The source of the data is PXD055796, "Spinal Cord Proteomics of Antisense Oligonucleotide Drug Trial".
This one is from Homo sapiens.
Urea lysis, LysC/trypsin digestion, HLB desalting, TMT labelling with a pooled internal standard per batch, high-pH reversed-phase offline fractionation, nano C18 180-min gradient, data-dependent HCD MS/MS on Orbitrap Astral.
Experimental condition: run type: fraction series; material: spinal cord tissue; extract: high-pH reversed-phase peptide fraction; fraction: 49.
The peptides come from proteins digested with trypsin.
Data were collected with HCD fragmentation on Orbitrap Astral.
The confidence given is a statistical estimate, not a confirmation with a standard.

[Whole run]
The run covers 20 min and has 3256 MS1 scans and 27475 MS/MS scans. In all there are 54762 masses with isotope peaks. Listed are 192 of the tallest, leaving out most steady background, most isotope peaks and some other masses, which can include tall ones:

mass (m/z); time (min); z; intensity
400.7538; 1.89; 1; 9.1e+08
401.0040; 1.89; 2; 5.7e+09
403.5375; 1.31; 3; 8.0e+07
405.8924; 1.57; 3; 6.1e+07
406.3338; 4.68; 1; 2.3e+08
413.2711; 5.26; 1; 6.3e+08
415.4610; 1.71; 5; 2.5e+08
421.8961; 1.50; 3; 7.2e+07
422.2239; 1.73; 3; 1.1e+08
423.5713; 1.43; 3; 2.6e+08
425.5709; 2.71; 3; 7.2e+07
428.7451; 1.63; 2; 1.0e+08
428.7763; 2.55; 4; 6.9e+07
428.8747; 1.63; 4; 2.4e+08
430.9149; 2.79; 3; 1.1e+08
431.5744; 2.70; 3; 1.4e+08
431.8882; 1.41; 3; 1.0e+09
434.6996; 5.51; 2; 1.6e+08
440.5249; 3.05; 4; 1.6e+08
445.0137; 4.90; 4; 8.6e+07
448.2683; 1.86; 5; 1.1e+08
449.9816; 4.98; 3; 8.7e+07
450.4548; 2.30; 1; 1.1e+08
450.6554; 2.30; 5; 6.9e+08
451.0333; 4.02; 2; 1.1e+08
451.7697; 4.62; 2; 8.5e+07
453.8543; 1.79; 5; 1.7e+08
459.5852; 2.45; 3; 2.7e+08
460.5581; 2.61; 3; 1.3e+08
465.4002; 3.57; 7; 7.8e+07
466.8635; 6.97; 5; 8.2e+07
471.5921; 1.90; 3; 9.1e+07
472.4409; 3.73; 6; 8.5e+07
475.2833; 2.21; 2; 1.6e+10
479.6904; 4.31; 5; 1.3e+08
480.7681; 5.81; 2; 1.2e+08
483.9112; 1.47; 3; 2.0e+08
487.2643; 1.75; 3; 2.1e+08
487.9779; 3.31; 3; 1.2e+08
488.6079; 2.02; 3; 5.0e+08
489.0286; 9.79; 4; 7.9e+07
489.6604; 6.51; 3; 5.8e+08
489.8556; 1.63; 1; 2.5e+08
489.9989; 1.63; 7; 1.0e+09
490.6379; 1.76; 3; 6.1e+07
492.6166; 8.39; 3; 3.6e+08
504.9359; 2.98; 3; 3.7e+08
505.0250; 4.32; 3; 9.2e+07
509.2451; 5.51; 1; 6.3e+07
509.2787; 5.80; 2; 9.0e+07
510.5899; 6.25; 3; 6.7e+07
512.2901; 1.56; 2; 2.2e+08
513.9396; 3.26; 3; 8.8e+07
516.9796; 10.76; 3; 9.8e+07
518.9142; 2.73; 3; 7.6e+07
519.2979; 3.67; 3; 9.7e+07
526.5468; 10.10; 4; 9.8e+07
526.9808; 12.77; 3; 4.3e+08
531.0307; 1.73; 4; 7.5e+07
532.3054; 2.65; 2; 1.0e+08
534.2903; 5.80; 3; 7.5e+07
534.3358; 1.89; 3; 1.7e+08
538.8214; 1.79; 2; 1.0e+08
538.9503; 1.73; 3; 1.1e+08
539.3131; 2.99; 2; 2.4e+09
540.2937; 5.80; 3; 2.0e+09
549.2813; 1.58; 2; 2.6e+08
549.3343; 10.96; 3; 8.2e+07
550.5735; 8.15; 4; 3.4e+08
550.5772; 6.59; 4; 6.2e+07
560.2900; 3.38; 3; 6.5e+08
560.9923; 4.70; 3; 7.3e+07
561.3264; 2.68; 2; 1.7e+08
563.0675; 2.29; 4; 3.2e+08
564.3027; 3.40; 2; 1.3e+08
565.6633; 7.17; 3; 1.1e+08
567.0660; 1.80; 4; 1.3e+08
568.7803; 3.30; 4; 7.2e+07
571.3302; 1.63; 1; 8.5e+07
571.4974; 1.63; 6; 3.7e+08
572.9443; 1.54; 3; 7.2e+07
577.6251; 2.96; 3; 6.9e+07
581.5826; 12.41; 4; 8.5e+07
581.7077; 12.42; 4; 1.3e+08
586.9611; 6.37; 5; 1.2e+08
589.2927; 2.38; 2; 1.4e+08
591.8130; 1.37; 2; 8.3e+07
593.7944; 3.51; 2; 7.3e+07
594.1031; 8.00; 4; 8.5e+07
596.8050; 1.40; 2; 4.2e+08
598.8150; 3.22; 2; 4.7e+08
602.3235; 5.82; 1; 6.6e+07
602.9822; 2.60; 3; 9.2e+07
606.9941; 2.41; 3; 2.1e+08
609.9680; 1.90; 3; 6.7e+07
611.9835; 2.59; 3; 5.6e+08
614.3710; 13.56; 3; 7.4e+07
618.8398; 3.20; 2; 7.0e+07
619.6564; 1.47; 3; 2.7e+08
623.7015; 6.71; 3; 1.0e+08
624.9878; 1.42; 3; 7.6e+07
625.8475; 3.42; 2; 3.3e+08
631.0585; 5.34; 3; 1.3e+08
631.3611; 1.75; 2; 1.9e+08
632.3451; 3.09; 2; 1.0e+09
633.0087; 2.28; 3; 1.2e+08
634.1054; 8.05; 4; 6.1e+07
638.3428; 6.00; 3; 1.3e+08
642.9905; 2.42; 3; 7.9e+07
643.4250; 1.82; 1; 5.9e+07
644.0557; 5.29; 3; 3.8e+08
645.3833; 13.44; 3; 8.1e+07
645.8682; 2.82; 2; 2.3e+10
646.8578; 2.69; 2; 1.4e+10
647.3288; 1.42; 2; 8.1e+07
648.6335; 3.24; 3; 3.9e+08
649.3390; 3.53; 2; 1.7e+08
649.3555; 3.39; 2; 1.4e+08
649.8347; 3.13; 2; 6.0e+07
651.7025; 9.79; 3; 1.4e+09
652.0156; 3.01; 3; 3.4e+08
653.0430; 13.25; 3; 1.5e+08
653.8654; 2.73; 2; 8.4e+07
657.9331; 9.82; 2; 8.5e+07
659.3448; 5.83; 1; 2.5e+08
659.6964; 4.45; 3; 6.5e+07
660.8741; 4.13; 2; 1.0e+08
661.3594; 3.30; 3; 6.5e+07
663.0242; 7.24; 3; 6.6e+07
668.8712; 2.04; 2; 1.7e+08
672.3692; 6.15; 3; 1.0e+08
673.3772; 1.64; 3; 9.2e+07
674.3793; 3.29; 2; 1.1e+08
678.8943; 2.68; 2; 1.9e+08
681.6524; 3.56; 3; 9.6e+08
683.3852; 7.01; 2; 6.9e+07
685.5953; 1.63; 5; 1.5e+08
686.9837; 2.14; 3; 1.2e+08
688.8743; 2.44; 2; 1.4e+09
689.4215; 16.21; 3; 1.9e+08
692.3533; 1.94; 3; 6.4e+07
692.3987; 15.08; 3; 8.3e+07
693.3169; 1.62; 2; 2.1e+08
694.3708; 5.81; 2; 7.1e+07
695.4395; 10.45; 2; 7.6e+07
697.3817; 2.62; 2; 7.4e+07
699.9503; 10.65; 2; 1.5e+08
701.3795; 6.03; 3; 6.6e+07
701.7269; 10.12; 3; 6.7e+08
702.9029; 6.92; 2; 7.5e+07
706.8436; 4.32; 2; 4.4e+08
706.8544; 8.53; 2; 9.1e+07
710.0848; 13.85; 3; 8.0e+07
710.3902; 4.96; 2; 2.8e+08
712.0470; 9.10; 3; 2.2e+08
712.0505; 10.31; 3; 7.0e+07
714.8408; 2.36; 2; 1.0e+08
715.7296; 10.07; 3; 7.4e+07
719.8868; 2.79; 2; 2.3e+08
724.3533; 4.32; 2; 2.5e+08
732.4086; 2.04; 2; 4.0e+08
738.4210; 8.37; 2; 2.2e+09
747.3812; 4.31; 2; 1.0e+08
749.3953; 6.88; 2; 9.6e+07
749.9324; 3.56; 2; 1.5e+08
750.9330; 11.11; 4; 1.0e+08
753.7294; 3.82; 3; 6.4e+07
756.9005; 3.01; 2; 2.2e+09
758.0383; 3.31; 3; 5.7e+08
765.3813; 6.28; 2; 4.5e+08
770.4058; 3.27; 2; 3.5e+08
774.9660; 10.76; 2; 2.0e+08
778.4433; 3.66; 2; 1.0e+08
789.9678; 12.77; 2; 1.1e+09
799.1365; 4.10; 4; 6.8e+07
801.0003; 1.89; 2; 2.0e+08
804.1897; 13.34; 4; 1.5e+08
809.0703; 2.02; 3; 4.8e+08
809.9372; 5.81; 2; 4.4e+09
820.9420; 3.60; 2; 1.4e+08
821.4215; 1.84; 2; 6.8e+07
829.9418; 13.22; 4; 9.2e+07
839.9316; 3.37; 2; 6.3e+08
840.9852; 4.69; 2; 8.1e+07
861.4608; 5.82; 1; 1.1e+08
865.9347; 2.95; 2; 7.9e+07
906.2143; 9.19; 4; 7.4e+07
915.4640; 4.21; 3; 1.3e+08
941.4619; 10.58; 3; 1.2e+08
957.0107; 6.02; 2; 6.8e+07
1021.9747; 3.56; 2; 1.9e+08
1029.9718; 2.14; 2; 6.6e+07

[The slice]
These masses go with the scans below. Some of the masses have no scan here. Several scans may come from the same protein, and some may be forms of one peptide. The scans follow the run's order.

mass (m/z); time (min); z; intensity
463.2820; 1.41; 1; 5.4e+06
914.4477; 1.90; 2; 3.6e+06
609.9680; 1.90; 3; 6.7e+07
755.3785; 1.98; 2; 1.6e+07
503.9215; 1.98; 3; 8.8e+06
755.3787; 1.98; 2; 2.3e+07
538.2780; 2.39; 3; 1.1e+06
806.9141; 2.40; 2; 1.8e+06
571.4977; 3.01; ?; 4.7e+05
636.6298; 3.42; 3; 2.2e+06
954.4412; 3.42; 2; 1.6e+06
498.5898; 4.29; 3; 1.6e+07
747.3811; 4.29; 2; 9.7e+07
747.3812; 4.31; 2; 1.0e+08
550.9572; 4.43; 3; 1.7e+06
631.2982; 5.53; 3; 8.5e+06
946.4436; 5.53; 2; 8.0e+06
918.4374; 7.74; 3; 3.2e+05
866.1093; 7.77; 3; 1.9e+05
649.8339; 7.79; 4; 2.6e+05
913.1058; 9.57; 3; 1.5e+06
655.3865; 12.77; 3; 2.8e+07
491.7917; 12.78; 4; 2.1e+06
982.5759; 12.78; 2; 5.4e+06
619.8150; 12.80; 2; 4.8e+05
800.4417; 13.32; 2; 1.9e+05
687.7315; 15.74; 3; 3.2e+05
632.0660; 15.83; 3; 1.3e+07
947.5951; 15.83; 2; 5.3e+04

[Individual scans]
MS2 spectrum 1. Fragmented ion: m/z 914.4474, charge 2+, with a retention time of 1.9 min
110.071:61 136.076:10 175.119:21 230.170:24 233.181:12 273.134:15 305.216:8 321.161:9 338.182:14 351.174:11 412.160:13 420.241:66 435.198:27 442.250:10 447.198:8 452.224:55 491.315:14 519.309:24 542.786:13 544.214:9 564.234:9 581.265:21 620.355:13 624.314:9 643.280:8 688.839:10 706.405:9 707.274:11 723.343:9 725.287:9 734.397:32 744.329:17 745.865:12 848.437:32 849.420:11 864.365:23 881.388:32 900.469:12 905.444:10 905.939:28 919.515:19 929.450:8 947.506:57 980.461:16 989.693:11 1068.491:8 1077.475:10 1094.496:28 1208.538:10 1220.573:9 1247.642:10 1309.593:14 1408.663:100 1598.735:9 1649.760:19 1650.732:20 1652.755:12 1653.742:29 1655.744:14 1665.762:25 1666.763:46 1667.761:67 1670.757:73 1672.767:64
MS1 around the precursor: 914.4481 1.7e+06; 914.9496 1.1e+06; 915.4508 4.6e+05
Ion assignments: {"y1": 175.119, "y2": 338.182, "y3": 452.224, "y4": 581.265, "y5": 744.329, "y6": 881.388, "y7": 980.461, "y8": 1094.496, "y9": 1208.538, "y10": 1309.593, "y11": 1408.663, "b1": 420.241, "b2": 519.309, "b3": 620.355, "b4": 734.397, "b5": 848.437, "b6": 947.506, "b7++": 542.786, "b8": 1247.642, "b8++": 624.314, "b9++": 688.839, "b10++": 745.865, "y2-NH3": 321.161, "y3-NH3": 435.198, "y4-NH3": 564.234, "y6-NH3": 864.365, "y8-NH3": 1077.475, "a2": 491.315, "a4": 706.405, "a6": 919.515, "precursor-H2O++": 905.444, "precursor-NH3++": 905.939, "int(NVH)": 351.174, "int(HYEN)": 544.214, "imm. H": 110.071, "imm. Y": 136.076, "intact tag": 305.216}
Hits:
#1 [+304.2071]-DVTNNVHYENYR | very strong, 99%

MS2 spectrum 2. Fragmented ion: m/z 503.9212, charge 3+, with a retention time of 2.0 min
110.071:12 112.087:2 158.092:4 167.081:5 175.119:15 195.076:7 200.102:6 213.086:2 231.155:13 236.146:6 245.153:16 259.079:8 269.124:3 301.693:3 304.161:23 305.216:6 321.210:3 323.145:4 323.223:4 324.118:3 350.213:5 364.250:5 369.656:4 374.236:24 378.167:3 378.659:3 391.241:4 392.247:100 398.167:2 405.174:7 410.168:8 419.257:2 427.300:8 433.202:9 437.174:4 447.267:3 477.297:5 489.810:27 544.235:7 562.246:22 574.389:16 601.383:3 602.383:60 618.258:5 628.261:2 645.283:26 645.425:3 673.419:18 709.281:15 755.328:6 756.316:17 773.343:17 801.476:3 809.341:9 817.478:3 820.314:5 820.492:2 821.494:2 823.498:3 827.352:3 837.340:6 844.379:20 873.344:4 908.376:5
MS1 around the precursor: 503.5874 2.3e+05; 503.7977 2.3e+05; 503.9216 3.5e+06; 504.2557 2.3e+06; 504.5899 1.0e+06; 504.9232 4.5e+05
Ion assignments: {"y1": 175.119, "y2": 304.161, "y3": 433.202, "y4": 562.246, "y5": 709.281, "y6": 837.340, "y7": 908.376, "b1": 392.247, "b3": 602.383, "b4": 673.419, "b5": 801.476, "y1-NH3": 158.092, "y4-H2O": 544.235, "y5-CH4SO": 645.283, "y6-CH4SO": 773.343, "y6-NH3": 820.314, "y6-H2O++": 410.168, "y7-CH4SO": 844.379, "a1": 364.250, "a3": 574.389, "a4": 645.425, "int(AQ)": 200.102, "imm. R-NH3": 112.087, "intact tag": 305.216}
Hits:
#1 [+304.2071]-SPLAQM[+15.9949]EEER | very strong, 99%

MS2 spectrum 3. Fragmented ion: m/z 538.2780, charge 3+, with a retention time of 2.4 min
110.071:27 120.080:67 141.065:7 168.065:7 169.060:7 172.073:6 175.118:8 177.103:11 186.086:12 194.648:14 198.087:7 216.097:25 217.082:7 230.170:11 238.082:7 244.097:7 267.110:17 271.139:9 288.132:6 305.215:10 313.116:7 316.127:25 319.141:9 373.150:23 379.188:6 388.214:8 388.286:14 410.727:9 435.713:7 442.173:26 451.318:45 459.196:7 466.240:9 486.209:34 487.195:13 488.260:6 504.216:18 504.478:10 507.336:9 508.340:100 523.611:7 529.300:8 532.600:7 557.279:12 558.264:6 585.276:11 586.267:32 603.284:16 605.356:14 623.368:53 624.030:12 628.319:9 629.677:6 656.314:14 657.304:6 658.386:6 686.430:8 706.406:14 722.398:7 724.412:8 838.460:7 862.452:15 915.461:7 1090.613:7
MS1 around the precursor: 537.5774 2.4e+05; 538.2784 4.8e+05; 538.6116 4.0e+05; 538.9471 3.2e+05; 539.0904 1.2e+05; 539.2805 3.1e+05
Ion assignments: {"y1": 451.318, "y2": 508.340, "y3": 623.368, "y4": 724.412, "y5": 838.460, "b2": 186.086, "b5": 504.216, "b6": 603.284, "y3-H2O": 605.356, "y4-H2O": 706.406, "y5-H2O++": 410.727, "b2-NH3": 169.060, "b3-NH3": 316.127, "b4-NH3": 373.150, "b5-H2O": 486.209, "b5-NH3": 487.195, "b6-H2O": 585.276, "b6-NH3": 586.267, "b7-H2O": 656.314, "b7-NH3": 657.304, "precursor-NH3+++": 532.600, "int(TN-H2O)": 198.087, "int(TN)": 216.097, "int(TD)": 217.082, "int(GNV)": 271.139, "int(FGN)": 319.141, "imm. F": 120.080, "intact tag": 305.215}
Hits:
#1 QGFGNVATNTDGK[+304.2071] | very strong, 99%

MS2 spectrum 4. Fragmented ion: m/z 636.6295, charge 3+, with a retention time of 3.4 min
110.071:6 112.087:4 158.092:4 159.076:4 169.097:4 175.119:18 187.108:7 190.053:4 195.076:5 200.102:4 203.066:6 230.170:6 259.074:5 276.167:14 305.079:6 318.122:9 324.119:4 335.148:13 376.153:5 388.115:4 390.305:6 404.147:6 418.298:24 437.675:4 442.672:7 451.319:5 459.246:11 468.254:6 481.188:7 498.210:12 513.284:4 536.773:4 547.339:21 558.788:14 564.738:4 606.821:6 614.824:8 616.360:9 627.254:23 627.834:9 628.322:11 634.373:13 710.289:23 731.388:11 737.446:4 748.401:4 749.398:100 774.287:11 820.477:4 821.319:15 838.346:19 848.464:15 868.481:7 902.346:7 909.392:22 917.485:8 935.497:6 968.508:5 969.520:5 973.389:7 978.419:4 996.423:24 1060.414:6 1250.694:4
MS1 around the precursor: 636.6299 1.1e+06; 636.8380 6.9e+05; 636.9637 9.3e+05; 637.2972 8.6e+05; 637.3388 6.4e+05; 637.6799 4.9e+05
Ion assignments: {"y1": 175.119, "y2": 335.148, "y3": 498.210, "y4": 627.254, "y5": 774.287, "y6": 902.346, "y7": 973.389, "y8": 1060.414, "b1": 418.298, "b2": 547.339, "b3": 634.373, "b4": 749.398, "b5": 848.464, "b6": 935.497, "y1-NH3": 158.092, "y2-NH3": 318.122, "y3-NH3": 481.188, "y5-CH4SO": 710.289, "y6-CH4SO": 838.346, "y6-H2O++": 442.672, "y8-CH4SO": 996.423, "b3-H2O": 616.360, "b4-H2O": 731.388, "b6-H2O": 917.485, "a1": 390.305, "int(SA)": 159.076, "int(VS-H2O)": 169.097, "int(VS)": 187.108, "int(AQ)": 200.102, "int(SD)": 203.066, "imm. R-NH3": 112.087}
Hits:
#1 [+304.2071]-LESDVSAQM[+15.9949]EYC[+57.0215]R | very strong, 99%

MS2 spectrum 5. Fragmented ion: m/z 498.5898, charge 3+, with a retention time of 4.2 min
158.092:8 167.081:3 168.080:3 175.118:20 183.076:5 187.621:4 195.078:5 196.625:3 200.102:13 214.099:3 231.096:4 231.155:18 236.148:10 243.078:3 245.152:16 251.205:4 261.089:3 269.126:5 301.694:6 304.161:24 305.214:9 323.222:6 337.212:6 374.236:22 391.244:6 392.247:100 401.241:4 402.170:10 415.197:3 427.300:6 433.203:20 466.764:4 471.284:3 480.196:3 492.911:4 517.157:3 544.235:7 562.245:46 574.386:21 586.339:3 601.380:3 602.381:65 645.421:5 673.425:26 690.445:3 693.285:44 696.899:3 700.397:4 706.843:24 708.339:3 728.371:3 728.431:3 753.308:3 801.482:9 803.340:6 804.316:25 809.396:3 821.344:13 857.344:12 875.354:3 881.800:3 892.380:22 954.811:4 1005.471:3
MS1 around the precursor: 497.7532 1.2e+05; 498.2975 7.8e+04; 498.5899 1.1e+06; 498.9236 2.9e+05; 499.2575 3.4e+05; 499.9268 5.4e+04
Relative to scan 2, this peptide measures about 15.99 Da lighter. The peaks in common include that scan's b1, b3, b4, b5, y1, y2, y3 and y4. Moved by the same mass: that scan's y5 to 693.285, y6 to 821.344, y7 to 892.380.
Ion assignments: {"y1": 175.118, "y2": 304.161, "y3": 433.203, "y4": 562.245, "y5": 693.285, "y6": 821.344, "y7": 892.380, "y8": 1005.471, "b1": 392.247, "b3": 602.381, "b4": 673.425, "b5": 801.482, "y1-NH3": 158.092, "y3-H2O": 415.197, "y4-H2O": 544.235, "y6-H2O": 803.340, "y6-NH3": 804.316, "y6-H2O++": 402.170, "y7-NH3": 875.354, "b2-H2O": 471.284, "a3": 574.386, "a4": 645.421, "precursor-NH3+++": 492.911, "int(AQ)": 200.102, "int(ME-H2O)": 243.078, "int(ME)": 261.089, "intact tag": 305.214}
Hits:
#1 [+304.2071]-SPLAQMEEER | very strong, 99%

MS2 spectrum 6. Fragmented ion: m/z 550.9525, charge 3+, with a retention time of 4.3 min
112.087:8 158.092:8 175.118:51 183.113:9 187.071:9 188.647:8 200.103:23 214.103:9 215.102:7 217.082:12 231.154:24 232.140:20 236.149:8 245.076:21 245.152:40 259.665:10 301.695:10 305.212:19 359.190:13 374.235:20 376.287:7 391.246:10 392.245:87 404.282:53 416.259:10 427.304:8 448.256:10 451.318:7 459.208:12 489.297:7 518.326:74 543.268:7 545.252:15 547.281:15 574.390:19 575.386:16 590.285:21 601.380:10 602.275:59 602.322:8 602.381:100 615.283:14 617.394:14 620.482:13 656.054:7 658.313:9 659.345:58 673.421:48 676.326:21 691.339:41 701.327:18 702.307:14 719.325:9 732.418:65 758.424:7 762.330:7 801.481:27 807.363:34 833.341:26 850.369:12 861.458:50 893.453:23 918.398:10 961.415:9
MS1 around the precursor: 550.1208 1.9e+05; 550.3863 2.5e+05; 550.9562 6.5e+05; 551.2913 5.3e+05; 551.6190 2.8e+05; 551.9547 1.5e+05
Against scan 5, this peptide measures about 157.09 Da heavier. The peaks in common include scan 5's b1, b3, b4, b5 and y1. Moved by the same mass: that scan's y3 to 590.285 (y4 here), y4 to 719.325 (y5 here), y5 to 850.369 (y6 here).
Ion assignments: {"y1": 175.118, "y4": 590.285, "y5": 719.325, "y6": 850.369, "b1": 392.245, "b2": 489.297, "b3": 602.381, "b4": 673.421, "b5": 801.481, "y1-NH3": 158.092, "y5-NH3": 702.307, "y6-NH3": 833.341, "a3": 574.390, "imm. R-NH3": 112.087, "intact tag": 305.212}
Hits:
#1 [+304.2071]-SPLAQMEEER[+0.9840]R | moderate, 75%

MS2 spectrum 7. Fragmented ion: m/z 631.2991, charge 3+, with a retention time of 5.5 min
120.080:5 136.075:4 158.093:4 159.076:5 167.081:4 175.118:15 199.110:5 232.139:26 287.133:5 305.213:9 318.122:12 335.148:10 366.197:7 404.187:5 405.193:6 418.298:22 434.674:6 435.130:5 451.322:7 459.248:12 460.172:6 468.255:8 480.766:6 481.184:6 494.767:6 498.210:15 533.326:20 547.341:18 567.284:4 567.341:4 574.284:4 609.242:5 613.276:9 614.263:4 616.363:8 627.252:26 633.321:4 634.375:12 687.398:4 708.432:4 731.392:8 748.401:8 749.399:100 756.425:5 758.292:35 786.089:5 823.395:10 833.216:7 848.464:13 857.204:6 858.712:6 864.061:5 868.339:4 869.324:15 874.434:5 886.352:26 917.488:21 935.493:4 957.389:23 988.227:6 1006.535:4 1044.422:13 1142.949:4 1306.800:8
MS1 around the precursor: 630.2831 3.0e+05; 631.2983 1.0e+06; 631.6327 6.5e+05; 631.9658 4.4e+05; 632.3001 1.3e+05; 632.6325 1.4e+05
Relative to scan 4, the neutral mass is about 15.99 Da lighter. Shared peaks include scan 4's b3, b4, b5, b6, y1, y2, y3 and y4. Shifted by that mass: that scan's y5 to 758.292, y6 to 886.352, y7 to 957.389, y8 to 1044.422.
Ion assignments: {"y1": 175.118, "y2": 335.148, "y3": 498.210, "y4": 627.252, "y5": 758.292, "y6": 886.352, "y7": 957.389, "y8": 1044.422, "b1": 418.298, "b2": 547.341, "b3": 634.375, "b4": 749.399, "b5": 848.464, "b6": 935.493, "b7": 1006.535, "y1-NH3": 158.093, "y2-NH3": 318.122, "y3-NH3": 481.184, "y4-H2O": 609.242, "y6-H2O": 868.339, "y6-NH3": 869.324, "y6-H2O++": 434.674, "b3-H2O": 616.363, "b4-H2O": 731.392, "b6-H2O": 917.488, "int(SA)": 159.076, "int(SAQ)": 287.133, "imm. Y": 136.075, "intact tag": 305.213}
Hits:
#1 [+304.2071]-LESDVSAQMEYC[+57.0215]R | very strong, 99%

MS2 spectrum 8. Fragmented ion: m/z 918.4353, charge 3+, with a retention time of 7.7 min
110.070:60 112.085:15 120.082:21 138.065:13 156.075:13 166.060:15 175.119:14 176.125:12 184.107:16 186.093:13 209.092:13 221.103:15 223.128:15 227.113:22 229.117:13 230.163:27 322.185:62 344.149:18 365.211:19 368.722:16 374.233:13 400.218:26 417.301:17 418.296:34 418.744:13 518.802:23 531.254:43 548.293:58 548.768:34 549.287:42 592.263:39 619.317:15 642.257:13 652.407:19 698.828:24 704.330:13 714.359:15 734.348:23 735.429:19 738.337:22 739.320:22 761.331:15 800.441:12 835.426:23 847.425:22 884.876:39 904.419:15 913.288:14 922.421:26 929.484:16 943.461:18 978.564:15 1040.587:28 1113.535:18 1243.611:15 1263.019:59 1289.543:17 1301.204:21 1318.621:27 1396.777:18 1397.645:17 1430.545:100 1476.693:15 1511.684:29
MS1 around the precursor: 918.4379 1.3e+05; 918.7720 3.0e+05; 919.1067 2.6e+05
Ion assignments: {"y1": 175.119, "y2": 322.185, "y4": 548.293, "y6": 734.348, "y7": 847.425, "y9": 1113.535, "y12++": 698.828, "b1": 418.296, "b3": 652.407, "b8": 1243.611, "y4-NH3": 531.254, "y16-H2O++": 904.419, "imm. H": 110.070, "imm. R-NH3": 112.085, "imm. F": 120.082}
Hits:
#1 [+304.2071]-IYAM[+15.9949]EISDNPGEHELGEPEFR | very strong, 99%

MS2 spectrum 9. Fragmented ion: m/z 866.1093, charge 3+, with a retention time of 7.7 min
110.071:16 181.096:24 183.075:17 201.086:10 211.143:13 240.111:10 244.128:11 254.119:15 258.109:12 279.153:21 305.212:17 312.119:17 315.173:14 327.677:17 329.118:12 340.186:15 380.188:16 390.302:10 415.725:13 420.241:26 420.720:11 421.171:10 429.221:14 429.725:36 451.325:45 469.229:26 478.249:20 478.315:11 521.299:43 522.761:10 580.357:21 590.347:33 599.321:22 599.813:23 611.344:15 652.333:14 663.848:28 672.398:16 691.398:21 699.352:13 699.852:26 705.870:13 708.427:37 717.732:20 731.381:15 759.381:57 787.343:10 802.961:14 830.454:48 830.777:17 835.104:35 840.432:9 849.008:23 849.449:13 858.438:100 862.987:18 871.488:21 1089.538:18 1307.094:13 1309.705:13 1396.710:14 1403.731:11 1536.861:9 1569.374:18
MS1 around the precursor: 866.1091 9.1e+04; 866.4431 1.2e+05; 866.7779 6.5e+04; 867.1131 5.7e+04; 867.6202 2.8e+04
Ion assignments: {"y1": 451.325, "y2": 580.357, "y3": 708.427, "y4": 871.488, "b1": 420.241, "b2++": 279.153, "b4": 759.381, "b4++": 380.188, "b5": 858.438, "b5++": 429.725, "b6++": 478.249, "b8++": 599.321, "b9++": 663.848, "b10++": 699.352, "y3-NH3": 691.398, "b5-H2O": 840.432, "b5-H2O++": 420.720, "a4": 731.381, "a5": 830.454, "int(PLE)": 340.186, "int(QEY)": 421.171, "int(PLEE)": 469.229, "imm. H": 110.071, "intact tag": 305.212}
Hits:
#1 [+304.2071]-DHAMVPLEEAAQEYQEK[+304.2071] | very strong, 99%

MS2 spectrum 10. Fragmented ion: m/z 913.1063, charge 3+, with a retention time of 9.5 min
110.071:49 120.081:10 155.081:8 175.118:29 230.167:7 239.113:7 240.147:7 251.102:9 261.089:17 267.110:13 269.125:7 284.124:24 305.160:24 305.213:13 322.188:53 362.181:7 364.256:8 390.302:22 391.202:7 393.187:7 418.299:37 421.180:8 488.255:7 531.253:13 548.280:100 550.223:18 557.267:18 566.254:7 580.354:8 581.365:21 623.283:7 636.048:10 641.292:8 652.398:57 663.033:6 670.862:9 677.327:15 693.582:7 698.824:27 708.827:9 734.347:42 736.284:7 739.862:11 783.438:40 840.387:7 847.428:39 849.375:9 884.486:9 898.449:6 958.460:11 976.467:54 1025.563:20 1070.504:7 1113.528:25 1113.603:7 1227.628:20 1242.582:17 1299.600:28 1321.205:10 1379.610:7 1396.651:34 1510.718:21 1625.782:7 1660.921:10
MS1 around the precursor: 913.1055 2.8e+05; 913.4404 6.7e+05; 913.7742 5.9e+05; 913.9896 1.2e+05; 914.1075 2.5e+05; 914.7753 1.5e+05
Relative to scan 8, the neutral mass is about 15.99 Da lighter. Recurring here: that scan's b3, y1, y2, y4, y6, y7, y9 and y12++. Moved by the same mass: that scan's b8 to 1227.628.
Ion assignments: {"y1": 175.118, "y2": 322.188, "y4": 548.280, "y5": 677.327, "y6": 734.347, "y7": 847.428, "y8": 976.467, "y9": 1113.528, "y9++": 557.267, "y10": 1242.582, "y11": 1299.600, "y12": 1396.651, "y12++": 698.824, "y13": 1510.718, "b1": 418.299, "b2": 581.365, "b3": 652.398, "b4": 783.438, "b6": 1025.563, "b8": 1227.628, "y2-NH3": 305.160, "y4-NH3": 531.253, "y8-H2O": 958.460, "y11-H2O++": 641.292, "y12-NH3": 1379.610, "a1": 390.302, "int(PG)": 155.081, "int(EH-CO)": 239.113, "int(ME)": 261.089, "int(EH)": 267.110, "int(NPG)": 269.125, "int(PGE)": 284.124, "int(PGEH)": 421.180, "int(PGEHE)": 550.223, "imm. H": 110.071, "imm. F": 120.081, "intact tag": 305.213}
Hits:
#1 [+304.2071]-IYAMEISDNPGEHELGEPEFR | very strong, 99%

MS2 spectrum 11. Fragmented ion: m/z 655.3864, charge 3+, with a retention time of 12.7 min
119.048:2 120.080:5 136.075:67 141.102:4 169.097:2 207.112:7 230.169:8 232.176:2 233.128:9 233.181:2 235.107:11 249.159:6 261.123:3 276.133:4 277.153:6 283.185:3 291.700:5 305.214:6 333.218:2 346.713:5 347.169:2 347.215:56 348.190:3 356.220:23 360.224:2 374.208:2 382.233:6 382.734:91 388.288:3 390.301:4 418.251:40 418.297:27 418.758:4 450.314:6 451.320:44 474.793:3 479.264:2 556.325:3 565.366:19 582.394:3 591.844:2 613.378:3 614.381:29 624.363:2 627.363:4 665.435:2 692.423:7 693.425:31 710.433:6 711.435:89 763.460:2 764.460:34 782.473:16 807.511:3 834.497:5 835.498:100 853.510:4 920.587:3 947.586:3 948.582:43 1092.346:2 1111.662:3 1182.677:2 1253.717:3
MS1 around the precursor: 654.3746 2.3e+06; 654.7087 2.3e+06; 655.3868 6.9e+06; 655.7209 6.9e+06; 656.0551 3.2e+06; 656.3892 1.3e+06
Ion assignments: {"y1": 451.320, "y2": 614.381, "y3": 711.435, "y3++": 356.220, "y4": 782.473, "y5": 853.510, "b1": 418.297, "b2": 565.366, "b3": 693.425, "b4": 764.460, "b5": 835.498, "b6": 948.582, "b8": 1182.677, "b9": 1253.717, "a1": 390.301, "a3": 665.435, "a6": 920.587, "int(AP-CO)": 141.102, "int(AP)": 169.097, "int(YA-CO)": 207.112, "int(PY-CO)": 233.128, "int(YA)": 235.107, "int(LY-CO)": 249.159, "int(PY)": 261.123, "int(FQ)": 276.133, "int(LY)": 277.153, "int(FQA)": 347.169, "int(ALY)": 348.190, "imm. F": 120.080, "imm. Y": 136.075, "intact tag": 305.214}
Hits:
#1 [+304.2071]-IFQAALYAAPYK[+304.2071] | very strong, 99%

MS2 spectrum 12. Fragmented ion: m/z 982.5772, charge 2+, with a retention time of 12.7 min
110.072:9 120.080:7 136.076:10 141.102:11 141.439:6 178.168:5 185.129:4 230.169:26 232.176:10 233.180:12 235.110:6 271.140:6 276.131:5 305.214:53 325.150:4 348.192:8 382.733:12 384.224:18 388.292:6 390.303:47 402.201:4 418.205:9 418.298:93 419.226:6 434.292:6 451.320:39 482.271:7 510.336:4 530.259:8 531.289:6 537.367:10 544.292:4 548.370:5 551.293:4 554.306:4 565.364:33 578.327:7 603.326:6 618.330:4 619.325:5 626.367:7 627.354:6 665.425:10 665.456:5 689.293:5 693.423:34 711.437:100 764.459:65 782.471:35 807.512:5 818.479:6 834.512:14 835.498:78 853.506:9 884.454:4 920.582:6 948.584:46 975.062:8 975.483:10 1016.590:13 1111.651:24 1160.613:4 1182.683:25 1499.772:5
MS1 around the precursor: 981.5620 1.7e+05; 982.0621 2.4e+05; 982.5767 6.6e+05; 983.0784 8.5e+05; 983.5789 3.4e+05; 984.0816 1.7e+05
The same neutral mass as scan 11, in a different charge state and at about the same time. Shared peaks include that scan's b4, b5, b6, b8, y1, y3, y4 and y5.
Ion assignments: {"y1": 451.320, "y3": 711.437, "y4": 782.471, "y5": 853.506, "b1": 418.298, "b2": 565.364, "b3": 693.423, "b4": 764.459, "b5": 835.498, "b6": 948.584, "b7": 1111.651, "b8": 1182.683, "y1-NH3": 434.292, "b5-NH3": 818.479, "a1": 390.303, "a2": 537.367, "a3": 665.425, "a6": 920.582, "int(AL)": 185.129, "int(YA)": 235.110, "int(QAA)": 271.140, "int(FQ)": 276.131, "int(ALY)": 348.192, "int(QAAL)": 384.224, "int(FQAA)": 418.205, "int(AALY)": 419.226, "imm. F": 120.080, "imm. Y": 136.076, "intact tag": 305.214}
Hits:
#1 [+304.2071]-IFQAALYAAPYK[+304.2071] | very strong, 99%

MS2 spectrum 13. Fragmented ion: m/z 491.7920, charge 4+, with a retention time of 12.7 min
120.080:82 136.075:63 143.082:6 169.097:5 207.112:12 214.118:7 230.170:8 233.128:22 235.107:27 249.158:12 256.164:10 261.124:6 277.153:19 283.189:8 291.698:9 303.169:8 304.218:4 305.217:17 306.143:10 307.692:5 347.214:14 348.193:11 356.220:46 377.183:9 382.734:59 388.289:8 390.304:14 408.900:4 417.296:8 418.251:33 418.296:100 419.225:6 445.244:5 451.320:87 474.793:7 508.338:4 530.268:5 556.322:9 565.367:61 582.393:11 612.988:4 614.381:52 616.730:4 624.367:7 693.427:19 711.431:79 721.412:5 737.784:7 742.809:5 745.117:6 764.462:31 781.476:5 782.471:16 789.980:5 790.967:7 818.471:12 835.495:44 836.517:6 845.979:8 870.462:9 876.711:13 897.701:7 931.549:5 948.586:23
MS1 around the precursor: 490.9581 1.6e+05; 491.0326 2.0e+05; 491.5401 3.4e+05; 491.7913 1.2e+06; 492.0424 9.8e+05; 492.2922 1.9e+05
Same neutral mass as scan 12, at another charge and at about the same time. The peaks in common include that scan's b2, b3, b4, b5, b6, y1, y3 and y4.
Ion assignments: {"y1": 451.320, "y2": 614.381, "y2++": 307.692, "y3": 711.431, "y3++": 356.220, "y4": 782.471, "b1": 418.296, "b2": 565.367, "b3": 693.427, "b4": 764.462, "b5": 835.495, "b6": 948.586, "b5-NH3": 818.471, "b6-NH3": 931.549, "a1": 390.304, "int(AA)": 143.082, "int(AP)": 169.097, "int(YA-CO)": 207.112, "int(PY-CO)": 233.128, "int(YA)": 235.107, "int(LY-CO)": 249.158, "int(AAL)": 256.164, "int(PY)": 261.124, "int(LY)": 277.153, "int(YAA)": 306.143, "int(ALY)": 348.193, "int(AALY)": 419.225, "imm. F": 120.080, "imm. Y": 136.075}
Hits:
#1 [+304.2071]-IFQAALYAAPYK[+304.2071] | very strong, 99%

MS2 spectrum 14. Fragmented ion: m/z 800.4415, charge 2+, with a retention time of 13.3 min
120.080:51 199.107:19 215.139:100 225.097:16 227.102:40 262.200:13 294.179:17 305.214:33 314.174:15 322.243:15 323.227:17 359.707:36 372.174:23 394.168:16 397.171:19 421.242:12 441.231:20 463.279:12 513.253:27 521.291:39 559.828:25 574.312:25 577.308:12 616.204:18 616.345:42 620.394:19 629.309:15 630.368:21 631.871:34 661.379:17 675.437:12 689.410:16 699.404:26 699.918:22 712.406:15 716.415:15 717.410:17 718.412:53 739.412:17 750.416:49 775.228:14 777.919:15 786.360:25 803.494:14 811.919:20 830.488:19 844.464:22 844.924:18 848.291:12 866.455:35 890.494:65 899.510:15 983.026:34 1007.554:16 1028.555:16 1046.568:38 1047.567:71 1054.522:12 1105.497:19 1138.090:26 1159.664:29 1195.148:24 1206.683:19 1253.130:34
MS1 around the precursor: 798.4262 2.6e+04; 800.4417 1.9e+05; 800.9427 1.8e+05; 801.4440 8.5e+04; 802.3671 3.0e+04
Ion assignments: {"y2": 215.139, "y4": 441.231, "b2": 521.291, "b4": 717.410, "b5": 830.488, "b7": 1046.568, "b8": 1159.664, "b4-H2O": 699.404, "b6-H2O": 899.510, "b7-H2O": 1028.555, "intact tag": 305.214}
Hits:
#1 [+304.2071]-DTPVLSELPEPV | very strong, 99%

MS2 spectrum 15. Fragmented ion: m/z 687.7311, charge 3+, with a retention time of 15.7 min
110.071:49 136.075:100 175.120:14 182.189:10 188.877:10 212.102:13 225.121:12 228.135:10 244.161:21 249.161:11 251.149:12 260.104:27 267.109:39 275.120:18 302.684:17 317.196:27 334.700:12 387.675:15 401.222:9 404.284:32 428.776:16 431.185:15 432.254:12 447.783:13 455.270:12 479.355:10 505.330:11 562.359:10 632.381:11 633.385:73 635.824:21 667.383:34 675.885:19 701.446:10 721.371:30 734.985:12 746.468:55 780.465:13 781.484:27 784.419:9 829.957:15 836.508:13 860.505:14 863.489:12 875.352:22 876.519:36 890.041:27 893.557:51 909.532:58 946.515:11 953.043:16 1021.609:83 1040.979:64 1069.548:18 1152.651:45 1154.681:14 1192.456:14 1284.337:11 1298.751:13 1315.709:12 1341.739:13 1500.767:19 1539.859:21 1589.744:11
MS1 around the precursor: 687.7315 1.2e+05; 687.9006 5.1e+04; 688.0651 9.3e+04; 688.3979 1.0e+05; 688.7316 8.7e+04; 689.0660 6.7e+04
Ion assignments: {"y1": 175.120, "y5": 667.383, "y6": 780.465, "y7": 893.557, "y8": 1021.609, "y9": 1152.651, "y10": 1315.709, "b1": 404.284, "b2": 505.330, "b3": 633.385, "b4": 746.468, "b5": 909.532, "y7-NH3": 876.519, "int(LH)": 251.149, "int(MQ)": 260.104, "int(HE)": 267.109, "imm. H": 110.071, "imm. Y": 136.075}
Hits:
#1 [+304.2071]-VTQLYMQLLHEIIR | very strong, 99%

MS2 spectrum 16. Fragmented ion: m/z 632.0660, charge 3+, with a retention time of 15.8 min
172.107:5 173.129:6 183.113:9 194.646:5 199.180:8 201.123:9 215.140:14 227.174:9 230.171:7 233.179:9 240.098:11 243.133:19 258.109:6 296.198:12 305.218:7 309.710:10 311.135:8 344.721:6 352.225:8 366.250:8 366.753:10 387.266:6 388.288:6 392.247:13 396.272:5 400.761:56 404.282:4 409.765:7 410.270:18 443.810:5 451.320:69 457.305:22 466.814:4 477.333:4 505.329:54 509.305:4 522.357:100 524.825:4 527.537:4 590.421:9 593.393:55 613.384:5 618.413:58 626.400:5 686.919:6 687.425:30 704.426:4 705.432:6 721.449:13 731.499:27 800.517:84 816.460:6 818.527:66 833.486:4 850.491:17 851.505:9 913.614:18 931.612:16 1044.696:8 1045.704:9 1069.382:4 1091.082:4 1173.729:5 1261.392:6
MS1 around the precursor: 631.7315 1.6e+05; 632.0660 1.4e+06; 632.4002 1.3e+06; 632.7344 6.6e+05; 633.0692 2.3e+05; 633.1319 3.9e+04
Ion assignments: {"y1": 451.320, "y2": 522.357, "y3": 593.393, "y4": 721.449, "y5": 850.491, "b1": 392.247, "b2": 505.329, "b3": 618.413, "b4": 731.499, "b5": 818.527, "b6": 931.612, "b7": 1044.696, "b8": 1173.729, "y4-NH3": 704.426, "y10-NH3++": 686.919, "b5-H2O": 800.517, "b6-H2O": 913.614, "a2": 477.333, "a3": 590.421, "int(LS-CO)": 173.129, "int(LS-H2O)": 183.113, "int(II-CO)": 199.180, "int(LS)": 201.123, "int(LE-CO)": 215.140, "int(II)": 227.174, "int(EQ-H2O)": 240.098, "int(LE)": 243.133, "int(EQ)": 258.109, "b7 isotope": 1045.704}
Hits:
#1 [+304.2071]-SIILSILEQAAK[+304.2071] | very strong, 99%

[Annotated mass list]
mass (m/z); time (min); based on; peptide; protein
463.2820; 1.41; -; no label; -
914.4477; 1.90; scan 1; [+304.2071]-DVTNNVHYENYR; SEPTIN7
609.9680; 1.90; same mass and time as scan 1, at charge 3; [+304.2071]-DVTNNVHYENYR; SEPTIN7
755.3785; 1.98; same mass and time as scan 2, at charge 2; [+304.2071]-SPLAQM[+15.9949]EEER; SEPTIN7
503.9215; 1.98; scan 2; [+304.2071]-SPLAQM[+15.9949]EEER; SEPTIN7
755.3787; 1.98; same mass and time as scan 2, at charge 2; [+304.2071]-SPLAQM[+15.9949]EEER; SEPTIN7
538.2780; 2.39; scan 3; QGFGNVATNTDGK[+304.2071]; FGB
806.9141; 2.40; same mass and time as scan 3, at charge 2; QGFGNVATNTDGK[+304.2071]; FGB
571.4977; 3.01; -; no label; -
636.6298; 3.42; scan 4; [+304.2071]-LESDVSAQM[+15.9949]EYC[+57.0215]R; FGB
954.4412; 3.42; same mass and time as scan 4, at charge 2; [+304.2071]-LESDVSAQM[+15.9949]EYC[+57.0215]R; FGB
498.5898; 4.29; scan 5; [+304.2071]-SPLAQMEEER; SEPTIN7
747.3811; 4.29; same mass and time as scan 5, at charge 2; [+304.2071]-SPLAQMEEER; SEPTIN7
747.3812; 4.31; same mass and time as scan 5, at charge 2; [+304.2071]-SPLAQMEEER; SEPTIN7
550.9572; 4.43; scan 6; [+304.2071]-SPLAQMEEER[+0.9840]R (uncertain); SEPTIN7, if the peptide is right
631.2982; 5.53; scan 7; [+304.2071]-LESDVSAQMEYC[+57.0215]R; FGB
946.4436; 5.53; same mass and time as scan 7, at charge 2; [+304.2071]-LESDVSAQMEYC[+57.0215]R; FGB
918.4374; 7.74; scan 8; [+304.2071]-IYAM[+15.9949]EISDNPGEHELGEPEFR; AEBP1
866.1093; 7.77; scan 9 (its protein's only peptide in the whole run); [+304.2071]-DHAMVPLEEAAQEYQEK[+304.2071]; TRIM21 (rests on one peptide)
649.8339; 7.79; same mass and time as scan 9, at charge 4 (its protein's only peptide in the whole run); [+304.2071]-DHAMVPLEEAAQEYQEK[+304.2071]; TRIM21 (rests on one peptide)
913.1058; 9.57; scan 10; [+304.2071]-IYAMEISDNPGEHELGEPEFR; AEBP1
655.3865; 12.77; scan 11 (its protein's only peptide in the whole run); [+304.2071]-IFQAALYAAPYK[+304.2071]; GLTP (rests on one peptide)
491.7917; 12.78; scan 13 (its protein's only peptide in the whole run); [+304.2071]-IFQAALYAAPYK[+304.2071]; GLTP (rests on one peptide)
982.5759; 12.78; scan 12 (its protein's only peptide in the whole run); [+304.2071]-IFQAALYAAPYK[+304.2071]; GLTP (rests on one peptide)
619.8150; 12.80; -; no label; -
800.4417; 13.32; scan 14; [+304.2071]-DTPVLSELPEPV; AEBP1
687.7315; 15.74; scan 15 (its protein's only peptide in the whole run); [+304.2071]-VTQLYMQLLHEIIR; ANGPTL1 (or a close relative) (rests on one peptide)
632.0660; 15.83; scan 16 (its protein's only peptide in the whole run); [+304.2071]-SIILSILEQAAK[+304.2071]; GSTT2B (or a close relative) (rests on one peptide)
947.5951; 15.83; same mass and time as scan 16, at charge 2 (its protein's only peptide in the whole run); [+304.2071]-SIILSILEQAAK[+304.2071]; GSTT2B (or a close relative) (rests on one peptide)

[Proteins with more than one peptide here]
- Scans 1, 2 and 5: 2 peptides of Septin-7 (SEPTIN7, Q16181). These scans cover residues 299-310 and 334-343 of its 437 residues. Scan 6 may belong here too.
- Scans 3, 4 and 7: 2 peptides of Fibrinogen beta chain (FGB, P02675). These scans cover residues 212-224 and 301-313 of its 491 residues.
- Scans 8, 10 and 14: 2 peptides of Adipocyte enhancer-binding protein 1 (AEBP1, Q8IUX7). These scans cover residues 504-515 and 599-619 of its 1158 residues.